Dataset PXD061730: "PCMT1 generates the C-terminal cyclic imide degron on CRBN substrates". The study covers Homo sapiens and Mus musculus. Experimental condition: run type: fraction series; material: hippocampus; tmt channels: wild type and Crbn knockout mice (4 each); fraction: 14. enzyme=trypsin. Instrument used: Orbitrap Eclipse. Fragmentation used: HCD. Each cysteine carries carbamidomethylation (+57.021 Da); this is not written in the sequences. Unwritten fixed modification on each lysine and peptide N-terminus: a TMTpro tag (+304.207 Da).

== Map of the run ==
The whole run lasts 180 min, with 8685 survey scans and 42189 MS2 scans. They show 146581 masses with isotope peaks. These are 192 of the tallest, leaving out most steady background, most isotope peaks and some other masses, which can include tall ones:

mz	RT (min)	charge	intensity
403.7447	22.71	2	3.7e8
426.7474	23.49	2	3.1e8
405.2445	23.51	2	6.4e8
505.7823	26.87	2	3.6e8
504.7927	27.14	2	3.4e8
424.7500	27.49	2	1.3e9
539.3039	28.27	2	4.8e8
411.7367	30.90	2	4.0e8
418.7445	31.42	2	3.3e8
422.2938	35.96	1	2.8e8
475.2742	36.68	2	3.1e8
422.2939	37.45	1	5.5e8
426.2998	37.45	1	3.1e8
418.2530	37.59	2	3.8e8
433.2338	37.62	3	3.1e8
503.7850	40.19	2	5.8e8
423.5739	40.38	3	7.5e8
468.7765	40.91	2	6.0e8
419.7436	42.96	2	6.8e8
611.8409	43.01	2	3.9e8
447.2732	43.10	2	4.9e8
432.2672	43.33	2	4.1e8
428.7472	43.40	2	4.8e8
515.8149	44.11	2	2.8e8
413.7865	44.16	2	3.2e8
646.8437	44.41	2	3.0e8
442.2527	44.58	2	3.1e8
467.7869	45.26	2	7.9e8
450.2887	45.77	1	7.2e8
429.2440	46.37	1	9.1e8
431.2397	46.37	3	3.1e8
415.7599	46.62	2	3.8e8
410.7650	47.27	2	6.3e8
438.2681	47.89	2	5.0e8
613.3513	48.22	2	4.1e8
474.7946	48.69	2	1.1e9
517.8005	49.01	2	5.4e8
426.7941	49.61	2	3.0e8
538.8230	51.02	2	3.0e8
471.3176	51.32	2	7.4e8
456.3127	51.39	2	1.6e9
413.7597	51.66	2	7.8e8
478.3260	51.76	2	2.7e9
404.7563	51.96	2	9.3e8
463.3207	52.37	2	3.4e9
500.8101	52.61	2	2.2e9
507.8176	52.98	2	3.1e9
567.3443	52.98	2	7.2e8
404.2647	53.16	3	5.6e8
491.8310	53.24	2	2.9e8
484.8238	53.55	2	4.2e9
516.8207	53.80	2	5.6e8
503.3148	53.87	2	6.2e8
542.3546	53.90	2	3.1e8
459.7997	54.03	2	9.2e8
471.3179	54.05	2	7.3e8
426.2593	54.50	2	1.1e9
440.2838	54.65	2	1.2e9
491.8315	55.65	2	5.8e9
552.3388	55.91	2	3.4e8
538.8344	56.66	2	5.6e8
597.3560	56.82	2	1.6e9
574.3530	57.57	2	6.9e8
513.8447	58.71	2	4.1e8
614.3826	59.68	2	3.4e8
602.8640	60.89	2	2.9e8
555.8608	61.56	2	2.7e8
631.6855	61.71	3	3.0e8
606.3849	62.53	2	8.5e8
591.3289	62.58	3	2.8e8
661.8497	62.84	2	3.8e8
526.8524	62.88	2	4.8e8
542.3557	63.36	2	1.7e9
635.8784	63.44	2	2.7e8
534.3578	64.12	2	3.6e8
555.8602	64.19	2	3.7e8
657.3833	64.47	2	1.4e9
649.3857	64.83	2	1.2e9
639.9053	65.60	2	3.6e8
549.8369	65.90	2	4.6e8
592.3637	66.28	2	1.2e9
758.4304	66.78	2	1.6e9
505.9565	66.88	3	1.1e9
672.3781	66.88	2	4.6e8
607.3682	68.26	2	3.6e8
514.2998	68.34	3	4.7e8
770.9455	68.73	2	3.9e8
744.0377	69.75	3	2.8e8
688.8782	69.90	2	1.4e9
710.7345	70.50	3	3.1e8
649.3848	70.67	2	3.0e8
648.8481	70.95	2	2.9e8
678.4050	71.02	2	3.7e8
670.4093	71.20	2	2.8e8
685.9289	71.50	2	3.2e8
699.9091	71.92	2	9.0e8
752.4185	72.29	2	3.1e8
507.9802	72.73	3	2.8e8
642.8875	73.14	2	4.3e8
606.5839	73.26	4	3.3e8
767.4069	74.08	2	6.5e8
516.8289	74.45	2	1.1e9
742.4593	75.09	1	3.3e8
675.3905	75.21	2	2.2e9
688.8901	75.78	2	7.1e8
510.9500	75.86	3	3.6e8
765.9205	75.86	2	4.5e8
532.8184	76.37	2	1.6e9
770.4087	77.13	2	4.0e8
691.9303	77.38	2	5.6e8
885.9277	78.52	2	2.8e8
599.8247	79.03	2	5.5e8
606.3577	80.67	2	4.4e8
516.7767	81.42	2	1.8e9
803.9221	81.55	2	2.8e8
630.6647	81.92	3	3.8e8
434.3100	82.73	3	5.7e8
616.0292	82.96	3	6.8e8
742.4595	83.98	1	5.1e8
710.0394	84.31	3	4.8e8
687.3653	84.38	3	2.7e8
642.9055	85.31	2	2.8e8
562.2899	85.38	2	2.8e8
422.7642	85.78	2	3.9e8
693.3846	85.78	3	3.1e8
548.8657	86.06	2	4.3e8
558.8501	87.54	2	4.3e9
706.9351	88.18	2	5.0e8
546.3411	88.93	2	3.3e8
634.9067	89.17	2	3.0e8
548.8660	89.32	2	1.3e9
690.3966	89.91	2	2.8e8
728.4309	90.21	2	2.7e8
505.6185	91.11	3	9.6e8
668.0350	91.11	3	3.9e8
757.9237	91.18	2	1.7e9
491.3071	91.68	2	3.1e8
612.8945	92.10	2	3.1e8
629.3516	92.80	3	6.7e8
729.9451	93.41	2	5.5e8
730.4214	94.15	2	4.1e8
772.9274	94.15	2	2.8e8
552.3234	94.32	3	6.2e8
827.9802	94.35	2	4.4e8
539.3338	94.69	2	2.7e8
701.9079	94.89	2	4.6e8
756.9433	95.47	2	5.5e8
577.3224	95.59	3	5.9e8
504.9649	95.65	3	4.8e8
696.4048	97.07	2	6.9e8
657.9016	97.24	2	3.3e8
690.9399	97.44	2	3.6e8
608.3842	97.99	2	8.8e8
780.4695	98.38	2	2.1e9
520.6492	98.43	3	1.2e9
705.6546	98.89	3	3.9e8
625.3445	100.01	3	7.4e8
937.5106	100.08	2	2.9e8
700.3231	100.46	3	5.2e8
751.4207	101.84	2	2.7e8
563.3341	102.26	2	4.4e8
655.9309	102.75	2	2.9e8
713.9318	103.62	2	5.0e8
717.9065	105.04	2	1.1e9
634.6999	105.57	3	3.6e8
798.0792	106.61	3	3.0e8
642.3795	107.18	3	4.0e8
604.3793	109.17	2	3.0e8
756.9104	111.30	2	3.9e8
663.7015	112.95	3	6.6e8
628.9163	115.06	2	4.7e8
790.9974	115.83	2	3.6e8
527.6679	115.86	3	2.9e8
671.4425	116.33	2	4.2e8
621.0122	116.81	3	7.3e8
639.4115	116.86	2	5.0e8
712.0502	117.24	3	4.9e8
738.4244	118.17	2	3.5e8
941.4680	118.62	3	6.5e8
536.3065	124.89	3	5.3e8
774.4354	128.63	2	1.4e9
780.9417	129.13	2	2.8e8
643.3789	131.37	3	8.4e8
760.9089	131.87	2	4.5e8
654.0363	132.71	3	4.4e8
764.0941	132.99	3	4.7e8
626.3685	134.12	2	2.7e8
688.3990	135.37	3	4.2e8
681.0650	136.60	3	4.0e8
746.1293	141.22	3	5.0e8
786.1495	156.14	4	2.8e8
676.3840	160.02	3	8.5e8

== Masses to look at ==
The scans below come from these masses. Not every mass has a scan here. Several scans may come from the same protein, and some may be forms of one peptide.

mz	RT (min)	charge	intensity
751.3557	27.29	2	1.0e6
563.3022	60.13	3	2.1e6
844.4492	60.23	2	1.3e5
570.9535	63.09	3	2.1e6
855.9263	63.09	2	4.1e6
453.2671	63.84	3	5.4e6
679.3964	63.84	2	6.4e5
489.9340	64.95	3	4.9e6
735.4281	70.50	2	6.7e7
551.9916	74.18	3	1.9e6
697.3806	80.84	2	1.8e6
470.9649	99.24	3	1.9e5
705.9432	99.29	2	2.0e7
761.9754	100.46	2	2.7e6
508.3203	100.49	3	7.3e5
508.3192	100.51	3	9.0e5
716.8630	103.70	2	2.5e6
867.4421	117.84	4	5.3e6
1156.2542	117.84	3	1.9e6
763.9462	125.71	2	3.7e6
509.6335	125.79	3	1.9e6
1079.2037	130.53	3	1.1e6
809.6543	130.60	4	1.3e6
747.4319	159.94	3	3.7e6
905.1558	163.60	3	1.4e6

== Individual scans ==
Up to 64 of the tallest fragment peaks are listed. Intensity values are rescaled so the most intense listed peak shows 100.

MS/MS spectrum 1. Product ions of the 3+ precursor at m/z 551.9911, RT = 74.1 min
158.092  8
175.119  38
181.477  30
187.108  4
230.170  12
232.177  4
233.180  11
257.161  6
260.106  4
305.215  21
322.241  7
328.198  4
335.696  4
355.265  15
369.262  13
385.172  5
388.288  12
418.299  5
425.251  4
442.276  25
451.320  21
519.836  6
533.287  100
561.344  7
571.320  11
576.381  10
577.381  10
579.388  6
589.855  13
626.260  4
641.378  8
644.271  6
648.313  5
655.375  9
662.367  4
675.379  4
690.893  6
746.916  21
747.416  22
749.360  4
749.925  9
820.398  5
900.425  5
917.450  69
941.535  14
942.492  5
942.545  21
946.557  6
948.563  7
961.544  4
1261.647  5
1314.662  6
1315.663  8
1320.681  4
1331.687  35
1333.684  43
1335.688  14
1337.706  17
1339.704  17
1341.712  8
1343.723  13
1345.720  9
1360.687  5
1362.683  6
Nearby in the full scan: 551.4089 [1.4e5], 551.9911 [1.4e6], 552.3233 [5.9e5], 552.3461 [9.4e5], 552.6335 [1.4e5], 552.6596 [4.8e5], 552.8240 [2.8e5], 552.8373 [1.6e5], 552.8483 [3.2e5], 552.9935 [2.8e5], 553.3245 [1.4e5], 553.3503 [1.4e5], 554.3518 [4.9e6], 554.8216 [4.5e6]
Marked peaks:
175.119 → y1
533.287 → y5
648.313 → y6
749.360 → y7
820.398 → y8
917.450 → y9
369.262 → b1++
561.344 → b5++
589.855 → b6++
655.375 → b7++
690.893 → b8++
158.092 → y1-NH3
257.161 → y2-NH3
328.198 → y3-NH3
900.425 → y9-NH3
260.106 → internal GMA
385.172 → internal PATD
305.215 → whole tag
Candidate: KPATDGMAVR
Posterior probability: 99%
Source protein: Histone deacetylase complex subunit SAP130 (Sap130, Q8BIH0)

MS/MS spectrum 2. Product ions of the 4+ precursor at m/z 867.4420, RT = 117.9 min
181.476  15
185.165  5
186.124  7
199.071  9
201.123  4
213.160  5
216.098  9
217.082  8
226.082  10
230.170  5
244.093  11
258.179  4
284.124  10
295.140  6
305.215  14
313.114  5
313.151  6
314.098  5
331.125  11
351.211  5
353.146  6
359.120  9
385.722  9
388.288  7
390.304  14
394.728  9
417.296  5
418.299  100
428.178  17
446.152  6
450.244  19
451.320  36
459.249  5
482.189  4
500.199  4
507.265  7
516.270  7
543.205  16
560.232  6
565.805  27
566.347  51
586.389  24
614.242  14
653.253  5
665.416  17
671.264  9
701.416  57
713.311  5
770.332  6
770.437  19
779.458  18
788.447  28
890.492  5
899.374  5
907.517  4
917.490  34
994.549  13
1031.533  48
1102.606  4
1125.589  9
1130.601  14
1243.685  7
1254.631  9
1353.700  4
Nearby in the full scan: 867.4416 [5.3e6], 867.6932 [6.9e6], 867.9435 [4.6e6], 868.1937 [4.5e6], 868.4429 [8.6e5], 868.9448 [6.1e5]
Marked peaks:
451.320 → y1
566.347 → y2
665.416 → y3
779.458 → y4
907.517 → y5
994.549 → y6
1125.589 → y7
1254.631 → y8
1353.700 → y9
418.299 → b1
586.389 → b3
701.416 → b4
788.447 → b5
917.490 → b6
1031.533 → b7
1130.601 → b8
1243.685 → b9
890.492 → y5-NH3
770.437 → b5-H2O
390.304 → a1
1102.606 → a8
185.165 → internal VL-CO
199.071 → internal SE-H2O
201.123 → internal VT
213.160 → internal VL
216.098 → internal SQ
217.082 → internal SE
226.082 → internal EN-H2O
244.093 → internal EN
284.124 → internal PAD
295.140 → internal PSQ-H2O
313.114 → internal SEN-H2O
313.151 → internal PSQ
331.125 → internal SEN
359.120 → internal QDD
428.178 → internal PSQD
446.152 → internal DSEN
500.199 → internal PADSE
543.205 → internal PSQDD
614.242 → internal PADSEN
671.264 → internal PSQDDQ
305.215 → whole tag
Candidate: LPADSENVLVTPSQDDQVEMSQNVDK
Posterior probability: 99%
Source protein: TP53-binding protein 1 (Tp53bp1, P70399)

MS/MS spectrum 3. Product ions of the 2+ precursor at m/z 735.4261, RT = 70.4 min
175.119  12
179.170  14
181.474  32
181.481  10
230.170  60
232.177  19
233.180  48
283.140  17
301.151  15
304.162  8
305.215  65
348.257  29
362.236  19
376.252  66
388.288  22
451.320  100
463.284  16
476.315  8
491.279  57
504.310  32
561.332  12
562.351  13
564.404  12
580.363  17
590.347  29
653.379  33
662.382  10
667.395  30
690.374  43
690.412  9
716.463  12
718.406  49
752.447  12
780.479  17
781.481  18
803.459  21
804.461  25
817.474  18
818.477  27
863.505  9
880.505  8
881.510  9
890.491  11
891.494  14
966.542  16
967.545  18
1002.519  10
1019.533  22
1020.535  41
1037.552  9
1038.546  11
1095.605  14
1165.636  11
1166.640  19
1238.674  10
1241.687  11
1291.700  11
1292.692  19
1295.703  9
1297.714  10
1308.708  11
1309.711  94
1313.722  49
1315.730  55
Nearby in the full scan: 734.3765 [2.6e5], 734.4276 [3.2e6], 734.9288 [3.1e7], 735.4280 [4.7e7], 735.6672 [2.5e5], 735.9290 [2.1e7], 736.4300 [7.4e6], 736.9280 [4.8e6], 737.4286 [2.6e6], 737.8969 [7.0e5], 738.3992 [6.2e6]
Marked peaks:
451.320 → y1
580.363 → y2
667.395 → y3
780.479 → y4
966.542 → y6
376.252 → b1
504.310 → b2
561.332 → b3
690.374 → b4
803.459 → b5
890.491 → b6
1019.533 → b7
562.351 → y2-H2O
348.257 → a1
476.315 → a2
662.382 → a4
305.215 → whole tag
967.545 → y6 isotope
Candidate: AQGELSEK
Posterior probability: 99%
Source protein: Early endosome antigen 1 (Eea1, Q8BL66)

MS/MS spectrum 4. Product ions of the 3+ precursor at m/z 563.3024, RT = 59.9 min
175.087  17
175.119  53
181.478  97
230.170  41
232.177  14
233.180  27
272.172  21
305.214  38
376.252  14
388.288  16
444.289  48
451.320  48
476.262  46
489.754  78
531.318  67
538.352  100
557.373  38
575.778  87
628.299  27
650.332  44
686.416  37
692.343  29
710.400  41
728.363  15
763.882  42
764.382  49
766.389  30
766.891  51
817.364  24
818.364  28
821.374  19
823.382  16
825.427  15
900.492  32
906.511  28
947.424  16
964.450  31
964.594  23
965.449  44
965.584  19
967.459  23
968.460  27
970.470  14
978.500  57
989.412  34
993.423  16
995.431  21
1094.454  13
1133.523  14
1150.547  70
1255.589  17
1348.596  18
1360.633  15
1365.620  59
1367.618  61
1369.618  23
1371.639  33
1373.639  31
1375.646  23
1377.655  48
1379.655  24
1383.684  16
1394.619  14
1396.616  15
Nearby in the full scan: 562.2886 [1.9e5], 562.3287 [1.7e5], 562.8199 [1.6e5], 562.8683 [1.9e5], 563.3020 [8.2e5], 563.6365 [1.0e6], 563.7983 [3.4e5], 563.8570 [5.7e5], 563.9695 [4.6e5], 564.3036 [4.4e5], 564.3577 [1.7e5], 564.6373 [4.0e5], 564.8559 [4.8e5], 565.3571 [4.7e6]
Marked peaks:
451.320 → y1
538.352 → y2
710.400 → y4
825.427 → y5
978.500 → b5
489.754 → b5++
1150.547 → b7
575.778 → b7++
557.373 → b2-NH3
686.416 → b3-NH3
1133.523 → b7-NH3
305.214 → whole tag
Candidate: RIECDGDSK
Posterior probability: 99%
Source protein: TP53-binding protein 1 (Tp53bp1, P70399)

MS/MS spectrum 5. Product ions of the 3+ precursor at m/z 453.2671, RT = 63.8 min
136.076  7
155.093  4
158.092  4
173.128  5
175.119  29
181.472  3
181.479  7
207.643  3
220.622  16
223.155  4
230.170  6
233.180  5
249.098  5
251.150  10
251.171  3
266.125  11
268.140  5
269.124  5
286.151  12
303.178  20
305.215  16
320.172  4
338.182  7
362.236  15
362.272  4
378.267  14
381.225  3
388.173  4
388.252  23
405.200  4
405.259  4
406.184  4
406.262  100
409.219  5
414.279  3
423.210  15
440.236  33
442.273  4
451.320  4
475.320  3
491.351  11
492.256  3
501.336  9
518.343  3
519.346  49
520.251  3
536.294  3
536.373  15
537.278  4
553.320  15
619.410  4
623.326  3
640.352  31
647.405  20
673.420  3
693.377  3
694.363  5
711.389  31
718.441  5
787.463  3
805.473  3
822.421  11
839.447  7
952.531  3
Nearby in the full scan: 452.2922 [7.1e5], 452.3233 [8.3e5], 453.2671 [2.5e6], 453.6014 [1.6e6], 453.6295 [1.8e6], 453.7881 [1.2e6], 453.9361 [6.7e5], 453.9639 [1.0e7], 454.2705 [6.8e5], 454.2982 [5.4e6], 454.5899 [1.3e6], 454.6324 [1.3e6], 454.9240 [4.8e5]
Marked peaks:
175.119 → y1
303.178 → y2
440.236 → y3
220.622 → y3++
553.320 → y4
640.352 → y5
711.389 → y6
839.447 → y7
952.531 → y8
406.262 → b1
519.346 → b2
647.405 → b3
718.441 → b4
805.473 → b5
158.092 → y1-NH3
286.151 → y2-NH3
423.210 → y3-NH3
536.294 → y4-NH3
623.326 → y5-NH3
693.377 → y6-H2O
694.363 → y6-NH3
822.421 → y7-NH3
501.336 → b2-H2O
787.463 → b5-H2O
378.267 → a1
491.351 → a2
619.410 → a3
223.155 → internal LH-CO
251.150 → internal LH
266.125 → internal HQ
320.172 → internal SLH-H2O
338.182 → internal SLH
409.219 → internal ASLH
305.215 → whole tag
Candidate: TLQASLHQR
Posterior probability: 99%
Source protein: Early endosome antigen 1 (Eea1, Q8BL66)

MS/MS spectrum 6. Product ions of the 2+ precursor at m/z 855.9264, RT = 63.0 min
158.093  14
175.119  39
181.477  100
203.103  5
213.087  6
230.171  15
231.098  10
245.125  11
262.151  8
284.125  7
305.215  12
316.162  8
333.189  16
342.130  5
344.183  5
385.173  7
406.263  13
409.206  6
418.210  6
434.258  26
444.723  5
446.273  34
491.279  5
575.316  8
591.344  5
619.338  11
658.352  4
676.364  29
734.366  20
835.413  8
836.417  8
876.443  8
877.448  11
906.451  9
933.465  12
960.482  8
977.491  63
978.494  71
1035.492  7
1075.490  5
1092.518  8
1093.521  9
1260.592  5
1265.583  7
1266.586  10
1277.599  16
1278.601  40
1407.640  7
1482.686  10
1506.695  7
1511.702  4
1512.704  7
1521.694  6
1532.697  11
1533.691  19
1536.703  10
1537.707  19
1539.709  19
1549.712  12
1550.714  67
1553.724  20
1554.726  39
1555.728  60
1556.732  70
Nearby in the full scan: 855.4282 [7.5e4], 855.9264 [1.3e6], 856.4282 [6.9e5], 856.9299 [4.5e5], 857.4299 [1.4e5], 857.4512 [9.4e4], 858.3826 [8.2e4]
Marked peaks:
175.119 → y1
262.151 → y2
333.189 → y3
446.273 → y4
575.316 → y5
676.364 → y6
876.443 → y8
977.491 → y9
1092.518 → y10
1277.599 → y12
434.258 → b1
491.279 → b2
619.338 → b3
734.366 → b4
835.413 → b5
906.451 → b6
1035.492 → b7
1265.583 → b9
158.093 → y1-NH3
245.125 → y2-NH3
316.162 → y3-NH3
658.352 → y6-H2O
1075.490 → y10-NH3
406.263 → a1
591.344 → a3
344.183 → internal TEI
305.215 → whole tag
836.417 → b5 isotope
978.494 → y9 isotope
1093.521 → y10 isotope
1266.586 → b9 isotope
Candidate: EGQDTAETEIASR
Posterior probability: 99%
Source protein: MKIAA0044 protein (Ppp2r5c, Q6ZQK4)

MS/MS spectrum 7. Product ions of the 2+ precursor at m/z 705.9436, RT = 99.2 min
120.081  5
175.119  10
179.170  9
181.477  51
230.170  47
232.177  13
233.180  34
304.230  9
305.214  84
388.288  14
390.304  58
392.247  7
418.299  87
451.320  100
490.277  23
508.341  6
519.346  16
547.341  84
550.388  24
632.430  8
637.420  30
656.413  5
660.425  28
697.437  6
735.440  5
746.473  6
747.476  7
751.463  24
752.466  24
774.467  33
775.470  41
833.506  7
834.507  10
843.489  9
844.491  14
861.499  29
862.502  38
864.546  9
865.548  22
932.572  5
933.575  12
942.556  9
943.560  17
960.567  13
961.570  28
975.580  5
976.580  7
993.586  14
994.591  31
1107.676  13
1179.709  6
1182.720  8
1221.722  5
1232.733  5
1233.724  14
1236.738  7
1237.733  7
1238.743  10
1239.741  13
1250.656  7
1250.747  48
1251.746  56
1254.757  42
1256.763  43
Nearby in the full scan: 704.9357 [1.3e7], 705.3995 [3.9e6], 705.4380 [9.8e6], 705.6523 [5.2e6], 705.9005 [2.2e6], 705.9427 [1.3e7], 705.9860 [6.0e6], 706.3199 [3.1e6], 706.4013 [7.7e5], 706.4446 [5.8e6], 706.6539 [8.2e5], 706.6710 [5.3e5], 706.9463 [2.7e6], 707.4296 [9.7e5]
Marked peaks:
451.320 → y1
550.388 → y2
637.420 → y3
751.463 → y4
864.546 → y5
993.586 → y6
418.299 → b1
547.341 → b2
660.425 → b3
774.467 → b4
861.499 → b5
960.567 → b6
975.580 → y6-H2O
843.489 → b5-H2O
942.556 → b6-H2O
390.304 → a1
519.346 → a2
632.430 → a3
746.473 → a4
833.506 → a5
932.572 → a6
697.437 → precursor-NH3++
305.214 → whole tag
Candidate: IELNSVK
Posterior probability: 99%
Source protein: Early endosome antigen 1 (Eea1, Q8BL66)

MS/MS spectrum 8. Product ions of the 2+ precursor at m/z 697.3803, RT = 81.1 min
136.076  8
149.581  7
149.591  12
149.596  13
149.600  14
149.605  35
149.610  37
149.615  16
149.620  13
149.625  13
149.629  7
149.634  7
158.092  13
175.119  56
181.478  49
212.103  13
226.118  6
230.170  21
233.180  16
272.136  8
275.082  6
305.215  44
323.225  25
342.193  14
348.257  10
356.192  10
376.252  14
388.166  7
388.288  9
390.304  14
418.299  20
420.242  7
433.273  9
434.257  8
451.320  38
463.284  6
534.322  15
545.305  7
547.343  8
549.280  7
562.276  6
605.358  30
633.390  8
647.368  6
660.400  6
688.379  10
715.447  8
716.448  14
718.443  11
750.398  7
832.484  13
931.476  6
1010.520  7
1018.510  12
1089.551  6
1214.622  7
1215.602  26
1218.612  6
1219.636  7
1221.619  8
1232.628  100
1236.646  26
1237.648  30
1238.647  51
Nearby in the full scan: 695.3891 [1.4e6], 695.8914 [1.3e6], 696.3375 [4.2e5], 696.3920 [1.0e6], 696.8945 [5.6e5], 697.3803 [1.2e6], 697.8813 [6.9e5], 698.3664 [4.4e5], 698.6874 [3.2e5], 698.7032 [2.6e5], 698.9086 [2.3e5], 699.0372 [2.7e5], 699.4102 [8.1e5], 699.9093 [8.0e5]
Marked peaks:
175.119 → y1
562.276 → y4
931.476 → y8
1018.510 → y9
376.252 → b1
463.284 → b2
534.322 → b3
605.358 → b4
718.443 → b5
832.484 → b6
1219.636 → b9
158.092 → y1-NH3
272.136 → y2-NH3
348.257 → a1
688.379 → precursor-H2O++
388.166 → internal LNC
305.215 → whole tag
Candidate: ASAALNCLNR
Posterior probability: 99%
Source protein: Rapamycin-insensitive companion of mTOR (Rictor, Q6QI06)

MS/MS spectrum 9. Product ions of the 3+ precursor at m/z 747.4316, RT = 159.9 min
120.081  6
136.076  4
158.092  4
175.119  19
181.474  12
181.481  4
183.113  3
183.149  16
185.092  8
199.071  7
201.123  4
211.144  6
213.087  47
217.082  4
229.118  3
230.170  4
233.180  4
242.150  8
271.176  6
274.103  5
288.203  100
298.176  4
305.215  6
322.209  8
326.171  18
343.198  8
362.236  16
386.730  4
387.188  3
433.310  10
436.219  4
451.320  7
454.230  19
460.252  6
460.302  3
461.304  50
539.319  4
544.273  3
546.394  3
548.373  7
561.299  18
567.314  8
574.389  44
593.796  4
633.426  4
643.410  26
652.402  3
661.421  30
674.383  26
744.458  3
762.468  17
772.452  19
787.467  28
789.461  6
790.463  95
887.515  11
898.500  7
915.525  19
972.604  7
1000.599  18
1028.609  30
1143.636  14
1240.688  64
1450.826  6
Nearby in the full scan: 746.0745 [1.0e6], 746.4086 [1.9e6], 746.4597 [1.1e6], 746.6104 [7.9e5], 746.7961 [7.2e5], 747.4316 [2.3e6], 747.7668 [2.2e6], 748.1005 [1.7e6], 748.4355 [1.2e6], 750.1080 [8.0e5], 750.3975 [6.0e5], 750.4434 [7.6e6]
Marked peaks:
175.119 → y1
288.203 → y2
460.252 → y4
561.299 → y5
674.383 → y6
787.467 → y7
915.525 → y8
1028.609 → y9
1143.636 → y10
1240.688 → y11
1450.826 → y13
362.236 → b1
461.304 → b2
574.389 → b3
661.421 → b4
790.463 → b5
887.515 → b6
1000.599 → b7
158.092 → y1-NH3
271.176 → y2-NH3
544.273 → y5-NH3
898.500 → y8-NH3
643.410 → b4-H2O
772.452 → b5-H2O
433.310 → a2
546.394 → a3
633.426 → a4
762.468 → a5
972.604 → a7
183.113 → internal LS-H2O
183.149 → internal PL-CO
185.092 → internal PD-CO
199.071 → internal SE-H2O
201.123 → internal LS
211.144 → internal PL
213.087 → internal PD
217.082 → internal SE
229.118 → internal DL
242.150 → internal LQ
274.103 → internal TGD
326.171 → internal LPD
387.188 → internal LTGD
454.230 → internal PDLQ
567.314 → internal PDLQL
305.215 → whole tag
Candidate: GVLSEPLPDLQLLTGDIR
Posterior probability: 99%
Source protein: Astrotactin-2 (Astn2, Q80Z10)

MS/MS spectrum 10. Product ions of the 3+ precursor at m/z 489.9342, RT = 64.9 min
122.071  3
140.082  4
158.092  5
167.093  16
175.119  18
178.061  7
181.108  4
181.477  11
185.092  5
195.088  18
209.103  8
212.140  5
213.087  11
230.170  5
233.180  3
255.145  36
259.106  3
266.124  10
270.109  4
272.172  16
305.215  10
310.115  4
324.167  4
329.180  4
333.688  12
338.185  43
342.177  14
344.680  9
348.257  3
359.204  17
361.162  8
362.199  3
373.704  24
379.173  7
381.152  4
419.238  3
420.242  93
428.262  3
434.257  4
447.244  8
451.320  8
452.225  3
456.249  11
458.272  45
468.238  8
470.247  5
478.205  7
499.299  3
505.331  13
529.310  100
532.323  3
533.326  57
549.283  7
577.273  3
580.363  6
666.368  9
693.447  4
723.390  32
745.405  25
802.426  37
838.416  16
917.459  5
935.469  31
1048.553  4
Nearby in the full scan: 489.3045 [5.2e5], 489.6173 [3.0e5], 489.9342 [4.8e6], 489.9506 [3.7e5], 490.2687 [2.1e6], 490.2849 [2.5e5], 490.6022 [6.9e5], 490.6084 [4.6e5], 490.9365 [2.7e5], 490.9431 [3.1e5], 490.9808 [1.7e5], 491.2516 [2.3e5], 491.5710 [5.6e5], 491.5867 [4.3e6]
Marked peaks:
175.119 → y1
272.172 → y2
359.204 → y3
458.272 → y4
529.310 → y5
666.368 → y6
333.688 → y6++
723.390 → y7
362.199 → y7++
838.416 → y8
935.469 → y9
468.238 → y9++
1048.553 → y10
420.242 → b1
533.326 → b2
745.405 → b4
802.426 → b5
470.247 → b6++
158.092 → y1-NH3
255.145 → y2-NH3
342.177 → y3-NH3
917.459 → y9-H2O
505.331 → a2
167.093 → internal GH-CO
181.108 → internal HA-CO
185.092 → internal SP
195.088 → internal GH
209.103 → internal HA
213.087 → internal PD
266.124 → internal GHA
270.109 → internal PDG
310.115 → internal DGH
381.152 → internal DGHA
478.205 → internal PDGHA
577.273 → internal PDGHAV
305.215 → whole tag
Candidate: DLPDGHAVSPR
Posterior probability: 99%
Source protein: Calmodulin-regulated spectrin-associated protein 3 (Camsap3, Q80VC9)

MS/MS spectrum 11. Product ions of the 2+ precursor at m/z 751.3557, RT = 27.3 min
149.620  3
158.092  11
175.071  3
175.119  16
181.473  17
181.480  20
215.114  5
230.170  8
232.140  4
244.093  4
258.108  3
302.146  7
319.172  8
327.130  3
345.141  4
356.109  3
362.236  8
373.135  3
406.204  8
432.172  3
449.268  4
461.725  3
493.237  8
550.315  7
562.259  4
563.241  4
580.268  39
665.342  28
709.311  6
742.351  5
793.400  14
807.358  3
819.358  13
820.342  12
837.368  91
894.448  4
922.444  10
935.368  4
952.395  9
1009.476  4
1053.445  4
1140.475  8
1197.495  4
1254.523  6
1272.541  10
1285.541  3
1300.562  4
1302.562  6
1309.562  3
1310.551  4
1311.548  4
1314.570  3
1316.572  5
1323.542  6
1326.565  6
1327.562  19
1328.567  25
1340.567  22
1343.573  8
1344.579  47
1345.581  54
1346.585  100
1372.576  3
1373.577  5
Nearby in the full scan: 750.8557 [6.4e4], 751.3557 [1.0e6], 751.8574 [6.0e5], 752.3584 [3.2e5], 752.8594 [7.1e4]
Marked peaks:
175.119 → y1
232.140 → y2
319.172 → y3
406.204 → y4
493.237 → y5
580.268 → y6
709.311 → y7
837.368 → y8
952.395 → y9
1053.445 → y10
1140.475 → y11
362.236 → b1
449.268 → b2
550.315 → b3
665.342 → b4
793.400 → b5
922.444 → b6
1009.476 → b7
158.092 → y1-NH3
215.114 → y2-NH3
302.146 → y3-NH3
562.259 → y6-H2O
563.241 → y6-NH3
819.358 → y8-H2O
820.342 → y8-NH3
935.368 → y9-NH3
894.448 → a6
742.351 → precursor-H2O++
175.071 → internal SS
244.093 → internal DQ
258.108 → internal QE
327.130 → internal TDQ-H2O
345.141 → internal TDQ
373.135 → internal DQE
432.172 → internal STDQ
Candidate: GSTDQESSSSGR
Posterior probability: 99%
Source protein: Amyloid beta precursor like protein 1 (Aplp1, Q03157)

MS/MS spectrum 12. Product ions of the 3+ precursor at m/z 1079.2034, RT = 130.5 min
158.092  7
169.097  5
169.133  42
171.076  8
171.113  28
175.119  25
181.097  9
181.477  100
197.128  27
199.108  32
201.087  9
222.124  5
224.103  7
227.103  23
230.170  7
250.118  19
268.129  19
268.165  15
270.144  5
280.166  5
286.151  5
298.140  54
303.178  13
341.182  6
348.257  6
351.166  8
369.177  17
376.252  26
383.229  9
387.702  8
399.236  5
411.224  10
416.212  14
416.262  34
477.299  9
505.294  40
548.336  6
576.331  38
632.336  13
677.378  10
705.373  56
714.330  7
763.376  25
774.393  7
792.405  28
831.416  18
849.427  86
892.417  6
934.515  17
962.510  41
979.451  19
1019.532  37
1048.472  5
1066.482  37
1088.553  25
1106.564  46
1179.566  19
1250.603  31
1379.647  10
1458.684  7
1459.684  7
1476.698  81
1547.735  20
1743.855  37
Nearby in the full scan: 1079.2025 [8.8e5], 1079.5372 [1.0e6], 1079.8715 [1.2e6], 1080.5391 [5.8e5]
Marked peaks:
175.119 → y1
303.178 → y3
416.262 → y4
632.336 → y6
763.376 → y7
892.417 → y8
979.451 → y9
1066.482 → y10
1179.566 → y11
1250.603 → y12
1379.647 → y13
1476.698 → y14
1547.735 → y15
1743.855 → y17
376.252 → b1
505.294 → b2
576.331 → b3
705.373 → b4
792.405 → b5
849.427 → b6
962.510 → b7
1019.532 → b8
1106.564 → b9
158.092 → y1-NH3
286.151 → y3-NH3
399.236 → y4-NH3
1048.472 → y10-H2O
1458.684 → y14-H2O
1459.684 → y14-NH3
774.393 → b5-H2O
831.416 → b6-H2O
1088.553 → b9-H2O
348.257 → a1
477.299 → a2
548.336 → a3
677.378 → a4
934.515 → a7
169.097 → internal AP
169.133 → internal PV-CO
171.113 → internal GL
181.097 → internal PT-H2O
197.128 → internal PV
199.108 → internal PT
201.087 → internal EA
227.103 → internal PE
268.165 → internal PVA
298.140 → internal APE
369.177 → internal APEA
411.224 → internal PEAL
Candidate: AEAESGLGSPTSTPVAPEALSSEMSELGAR
Posterior probability: 99%
Source protein: Calmodulin-regulated spectrin-associated protein 3 (Camsap3, Q80VC9)

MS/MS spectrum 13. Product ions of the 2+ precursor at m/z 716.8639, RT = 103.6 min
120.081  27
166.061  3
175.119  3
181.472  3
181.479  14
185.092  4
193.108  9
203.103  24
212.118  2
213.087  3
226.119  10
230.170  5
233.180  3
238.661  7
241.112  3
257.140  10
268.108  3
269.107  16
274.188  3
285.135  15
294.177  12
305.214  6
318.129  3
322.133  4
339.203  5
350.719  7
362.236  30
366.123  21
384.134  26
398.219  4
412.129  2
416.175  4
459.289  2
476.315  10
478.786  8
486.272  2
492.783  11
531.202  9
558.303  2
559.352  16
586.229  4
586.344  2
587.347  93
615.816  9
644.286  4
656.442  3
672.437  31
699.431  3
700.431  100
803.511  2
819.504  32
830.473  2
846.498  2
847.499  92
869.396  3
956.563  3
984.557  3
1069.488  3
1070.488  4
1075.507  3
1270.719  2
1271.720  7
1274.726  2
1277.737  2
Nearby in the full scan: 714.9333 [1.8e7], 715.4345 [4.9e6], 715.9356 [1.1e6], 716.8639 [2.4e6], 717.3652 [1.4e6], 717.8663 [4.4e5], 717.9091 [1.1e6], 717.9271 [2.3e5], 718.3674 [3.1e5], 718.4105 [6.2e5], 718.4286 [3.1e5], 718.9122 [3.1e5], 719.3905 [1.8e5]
Marked peaks:
203.103 → y2
318.129 → y3
586.229 → y5
362.236 → b1
459.289 → b2
587.347 → b3
700.431 → b4
847.499 → b5
984.557 → b6
492.783 → b6++
558.303 → b7++
615.816 → b8++
185.092 → y2-H2O
830.473 → b5-NH3
559.352 → a3
672.437 → a4
819.504 → a5
956.563 → a6
213.087 → internal DP
226.119 → internal PQ
241.112 → internal HM-CO
257.140 → internal FH-CO
269.107 → internal HM
285.135 → internal FH
339.203 → internal PQL
384.134 → internal HMD
398.219 → internal LFH
416.175 → internal FHM
486.272 → internal PQLF
531.202 → internal FHMD
120.081 → imm(F)
305.214 → whole tag
Candidate: GPQLFHMDPS
Posterior probability: 99%
Source protein: Proteasome subunit alpha type-5 (Psma5, Q9Z2U1)

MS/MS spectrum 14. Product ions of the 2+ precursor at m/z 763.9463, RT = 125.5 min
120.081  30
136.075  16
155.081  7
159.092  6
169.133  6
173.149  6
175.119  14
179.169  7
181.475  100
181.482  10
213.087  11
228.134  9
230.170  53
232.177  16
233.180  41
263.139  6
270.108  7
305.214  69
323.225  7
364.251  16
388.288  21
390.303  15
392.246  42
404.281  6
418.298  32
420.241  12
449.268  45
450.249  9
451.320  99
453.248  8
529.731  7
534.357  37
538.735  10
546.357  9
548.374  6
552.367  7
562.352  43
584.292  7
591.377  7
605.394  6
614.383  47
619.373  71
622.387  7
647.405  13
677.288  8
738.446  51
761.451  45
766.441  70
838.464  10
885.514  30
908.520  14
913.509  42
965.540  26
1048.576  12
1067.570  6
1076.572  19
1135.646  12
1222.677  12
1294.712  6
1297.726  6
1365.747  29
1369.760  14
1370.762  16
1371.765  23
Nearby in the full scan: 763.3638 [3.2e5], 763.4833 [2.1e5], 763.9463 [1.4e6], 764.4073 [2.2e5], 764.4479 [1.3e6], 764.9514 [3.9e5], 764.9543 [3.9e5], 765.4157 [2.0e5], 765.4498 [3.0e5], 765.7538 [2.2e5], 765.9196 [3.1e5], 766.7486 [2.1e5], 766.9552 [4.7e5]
Marked peaks:
451.320 → y1
614.383 → y2
761.451 → y3
908.520 → y4
965.540 → y5
1135.646 → y7
392.246 → b1
449.268 → b2
562.352 → b3
619.373 → b4
766.441 → b5
913.509 → b6
1076.572 → b7
364.251 → a1
534.357 → a3
591.377 → a4
738.446 → a5
885.514 → a6
1048.576 → a7
228.134 → internal GLG
120.081 → imm(F)
136.075 → imm(Y)
305.214 → whole tag
Candidate: SGLGFFYK
Posterior probability: 99%
Source protein: Calmodulin-regulated spectrin-associated protein 3 (Camsap3, Q80VC9)

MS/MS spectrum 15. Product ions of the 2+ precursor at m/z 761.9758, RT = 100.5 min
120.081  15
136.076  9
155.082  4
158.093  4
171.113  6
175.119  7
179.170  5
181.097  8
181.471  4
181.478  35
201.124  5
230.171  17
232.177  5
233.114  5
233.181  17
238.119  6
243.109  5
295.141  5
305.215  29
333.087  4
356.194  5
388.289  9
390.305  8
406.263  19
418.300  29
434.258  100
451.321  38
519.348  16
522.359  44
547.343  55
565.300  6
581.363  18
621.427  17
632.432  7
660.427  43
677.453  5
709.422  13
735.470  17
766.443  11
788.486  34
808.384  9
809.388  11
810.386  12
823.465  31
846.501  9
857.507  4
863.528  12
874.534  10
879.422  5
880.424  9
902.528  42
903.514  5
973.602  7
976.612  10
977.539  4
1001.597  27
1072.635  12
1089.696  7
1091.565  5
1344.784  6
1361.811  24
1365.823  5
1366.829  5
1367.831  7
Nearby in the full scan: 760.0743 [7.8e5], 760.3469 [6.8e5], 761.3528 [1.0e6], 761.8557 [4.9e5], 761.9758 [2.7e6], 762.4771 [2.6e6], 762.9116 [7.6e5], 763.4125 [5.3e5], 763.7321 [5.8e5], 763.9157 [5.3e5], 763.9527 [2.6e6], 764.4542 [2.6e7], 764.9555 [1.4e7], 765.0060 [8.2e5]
Marked peaks:
451.321 → y1
522.359 → y2
621.427 → y3
735.470 → y4
863.528 → y5
976.612 → y6
1089.696 → y7
434.258 → b1
547.343 → b2
660.427 → b3
788.486 → b4
902.528 → b5
1001.597 → b6
1072.635 → b7
846.501 → y5-NH3
406.263 → a1
519.348 → a2
632.432 → a3
874.534 → a5
973.602 → a6
171.113 → internal VA
243.109 → internal QN
356.194 → internal LQN
305.215 → whole tag
Candidate: EILQNVAK
Posterior probability: 99%
Source protein: Rapamycin-insensitive companion of mTOR (Rictor, Q6QI06)

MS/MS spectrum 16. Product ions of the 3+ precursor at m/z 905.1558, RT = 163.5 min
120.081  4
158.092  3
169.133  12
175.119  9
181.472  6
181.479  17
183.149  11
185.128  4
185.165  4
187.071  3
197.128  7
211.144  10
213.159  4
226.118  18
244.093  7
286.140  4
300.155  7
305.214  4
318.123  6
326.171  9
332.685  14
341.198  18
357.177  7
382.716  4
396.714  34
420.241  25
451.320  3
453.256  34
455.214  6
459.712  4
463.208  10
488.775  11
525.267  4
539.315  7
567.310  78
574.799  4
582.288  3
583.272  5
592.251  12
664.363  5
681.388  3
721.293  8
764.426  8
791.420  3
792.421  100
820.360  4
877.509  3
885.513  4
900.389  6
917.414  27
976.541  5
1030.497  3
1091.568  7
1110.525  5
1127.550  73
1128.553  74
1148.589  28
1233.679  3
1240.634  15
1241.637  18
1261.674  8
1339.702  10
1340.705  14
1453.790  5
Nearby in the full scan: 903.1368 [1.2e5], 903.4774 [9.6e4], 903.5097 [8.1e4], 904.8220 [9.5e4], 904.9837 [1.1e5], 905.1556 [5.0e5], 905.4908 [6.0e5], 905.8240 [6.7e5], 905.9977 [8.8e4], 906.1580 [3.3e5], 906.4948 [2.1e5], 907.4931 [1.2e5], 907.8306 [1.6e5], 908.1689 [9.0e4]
Marked peaks:
175.119 → y1
463.208 → y3
592.251 → y4
721.293 → y5
820.360 → y6
917.414 → y7
1030.497 → y8
1127.550 → y9
1240.634 → y10
1339.702 → y11
420.241 → b1
567.310 → b2
664.363 → b3
792.421 → b4
976.541 → b6
1091.568 → b7
1148.589 → b8
1261.674 → b9
158.092 → y1-NH3
318.123 → y2-NH3
900.389 → y7-NH3
1110.525 → y9-NH3
539.315 → a2
764.426 → a4
1233.679 → a9
169.133 → internal PV-CO
183.149 → internal IP-CO
185.128 → internal LA
185.165 → internal LV-CO
187.071 → internal AD
197.128 → internal PV
211.144 → internal IP
213.159 → internal LV
226.118 → internal PQ
244.093 → internal ADG
286.140 → internal DGL
300.155 → internal LAD
326.171 → internal PVE
357.177 → internal LADG
455.214 → internal PVEE
525.267 → internal PQLAD
582.288 → internal PQLADG
583.272 → internal PVEEQ
120.081 → imm(F)
305.214 → whole tag
1128.553 → y9 isotope
1241.637 → y10 isotope
1340.705 → y11 isotope
Candidate: DFPQLADGLLVIPLPVEEQCR
Posterior probability: 99%
Source protein: Astrotactin-2 (Astn2, Q80Z10)

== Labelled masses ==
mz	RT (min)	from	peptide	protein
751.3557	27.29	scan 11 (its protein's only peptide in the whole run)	GSTDQESSSSGR	Aplp1 (rests on one peptide)
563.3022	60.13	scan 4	RIECDGDSK	Tp53bp1
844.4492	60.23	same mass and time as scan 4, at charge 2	RIECDGDSK	Tp53bp1
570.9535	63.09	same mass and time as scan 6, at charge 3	EGQDTAETEIASR	Ppp2r5c
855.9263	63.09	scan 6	EGQDTAETEIASR	Ppp2r5c
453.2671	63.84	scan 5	TLQASLHQR	Eea1
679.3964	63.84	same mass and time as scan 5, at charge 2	TLQASLHQR	Eea1
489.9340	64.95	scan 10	DLPDGHAVSPR	Camsap3
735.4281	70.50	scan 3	AQGELSEK	Eea1
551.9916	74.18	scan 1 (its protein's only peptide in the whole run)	KPATDGMAVR	Sap130 (rests on one peptide)
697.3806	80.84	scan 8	ASAALNCLNR	Rictor
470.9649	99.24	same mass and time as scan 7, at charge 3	IELNSVK	Eea1
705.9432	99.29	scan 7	IELNSVK	Eea1
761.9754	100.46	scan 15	EILQNVAK	Rictor
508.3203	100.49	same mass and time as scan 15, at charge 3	EILQNVAK	Rictor
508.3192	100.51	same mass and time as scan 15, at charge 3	EILQNVAK	Rictor
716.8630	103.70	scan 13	GPQLFHMDPS	Psma5
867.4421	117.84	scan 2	LPADSENVLVTPSQDDQVEMSQNVDK	Tp53bp1
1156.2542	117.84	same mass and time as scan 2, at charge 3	LPADSENVLVTPSQDDQVEMSQNVDK	Tp53bp1
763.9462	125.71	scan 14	SGLGFFYK	Camsap3
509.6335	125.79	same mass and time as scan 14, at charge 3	SGLGFFYK	Camsap3
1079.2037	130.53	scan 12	AEAESGLGSPTSTPVAPEALSSEMSELGAR	Camsap3
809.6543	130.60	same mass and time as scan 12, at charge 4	AEAESGLGSPTSTPVAPEALSSEMSELGAR	Camsap3
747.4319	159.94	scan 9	GVLSEPLPDLQLLTGDIR	Astn2
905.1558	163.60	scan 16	DFPQLADGLLVIPLPVEEQCR	Astn2

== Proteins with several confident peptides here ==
- Scans 2 and 4: 2 peptides of TP53-binding protein 1 (Tp53bp1, P70399). These scans cover residues 559-584 and 801-809 of its 1969 residues.
- Scans 3, 5 and 7: 3 peptides of Early endosome antigen 1 (Eea1, Q8BL66). These scans cover residues 334-342, 363-370 and 931-937 of its 1411 residues.
- Scans 8 and 15: 2 peptides of Rapamycin-insensitive companion of mTOR (Rictor, Q6QI06). These scans cover residues 40-47 and 469-478 of its 1708 residues.
- Scans 9 and 16: 2 peptides of Astrotactin-2 (Astn2, Q80Z10). These scans cover residues 819-857 of its 1352 residues.
- Scans 10, 12 and 14: 3 peptides of Calmodulin-regulated spectrin-associated protein 3 (Camsap3, Q80VC9). These scans cover residues 326-336, 578-607 and 881-888 of its 1252 residues.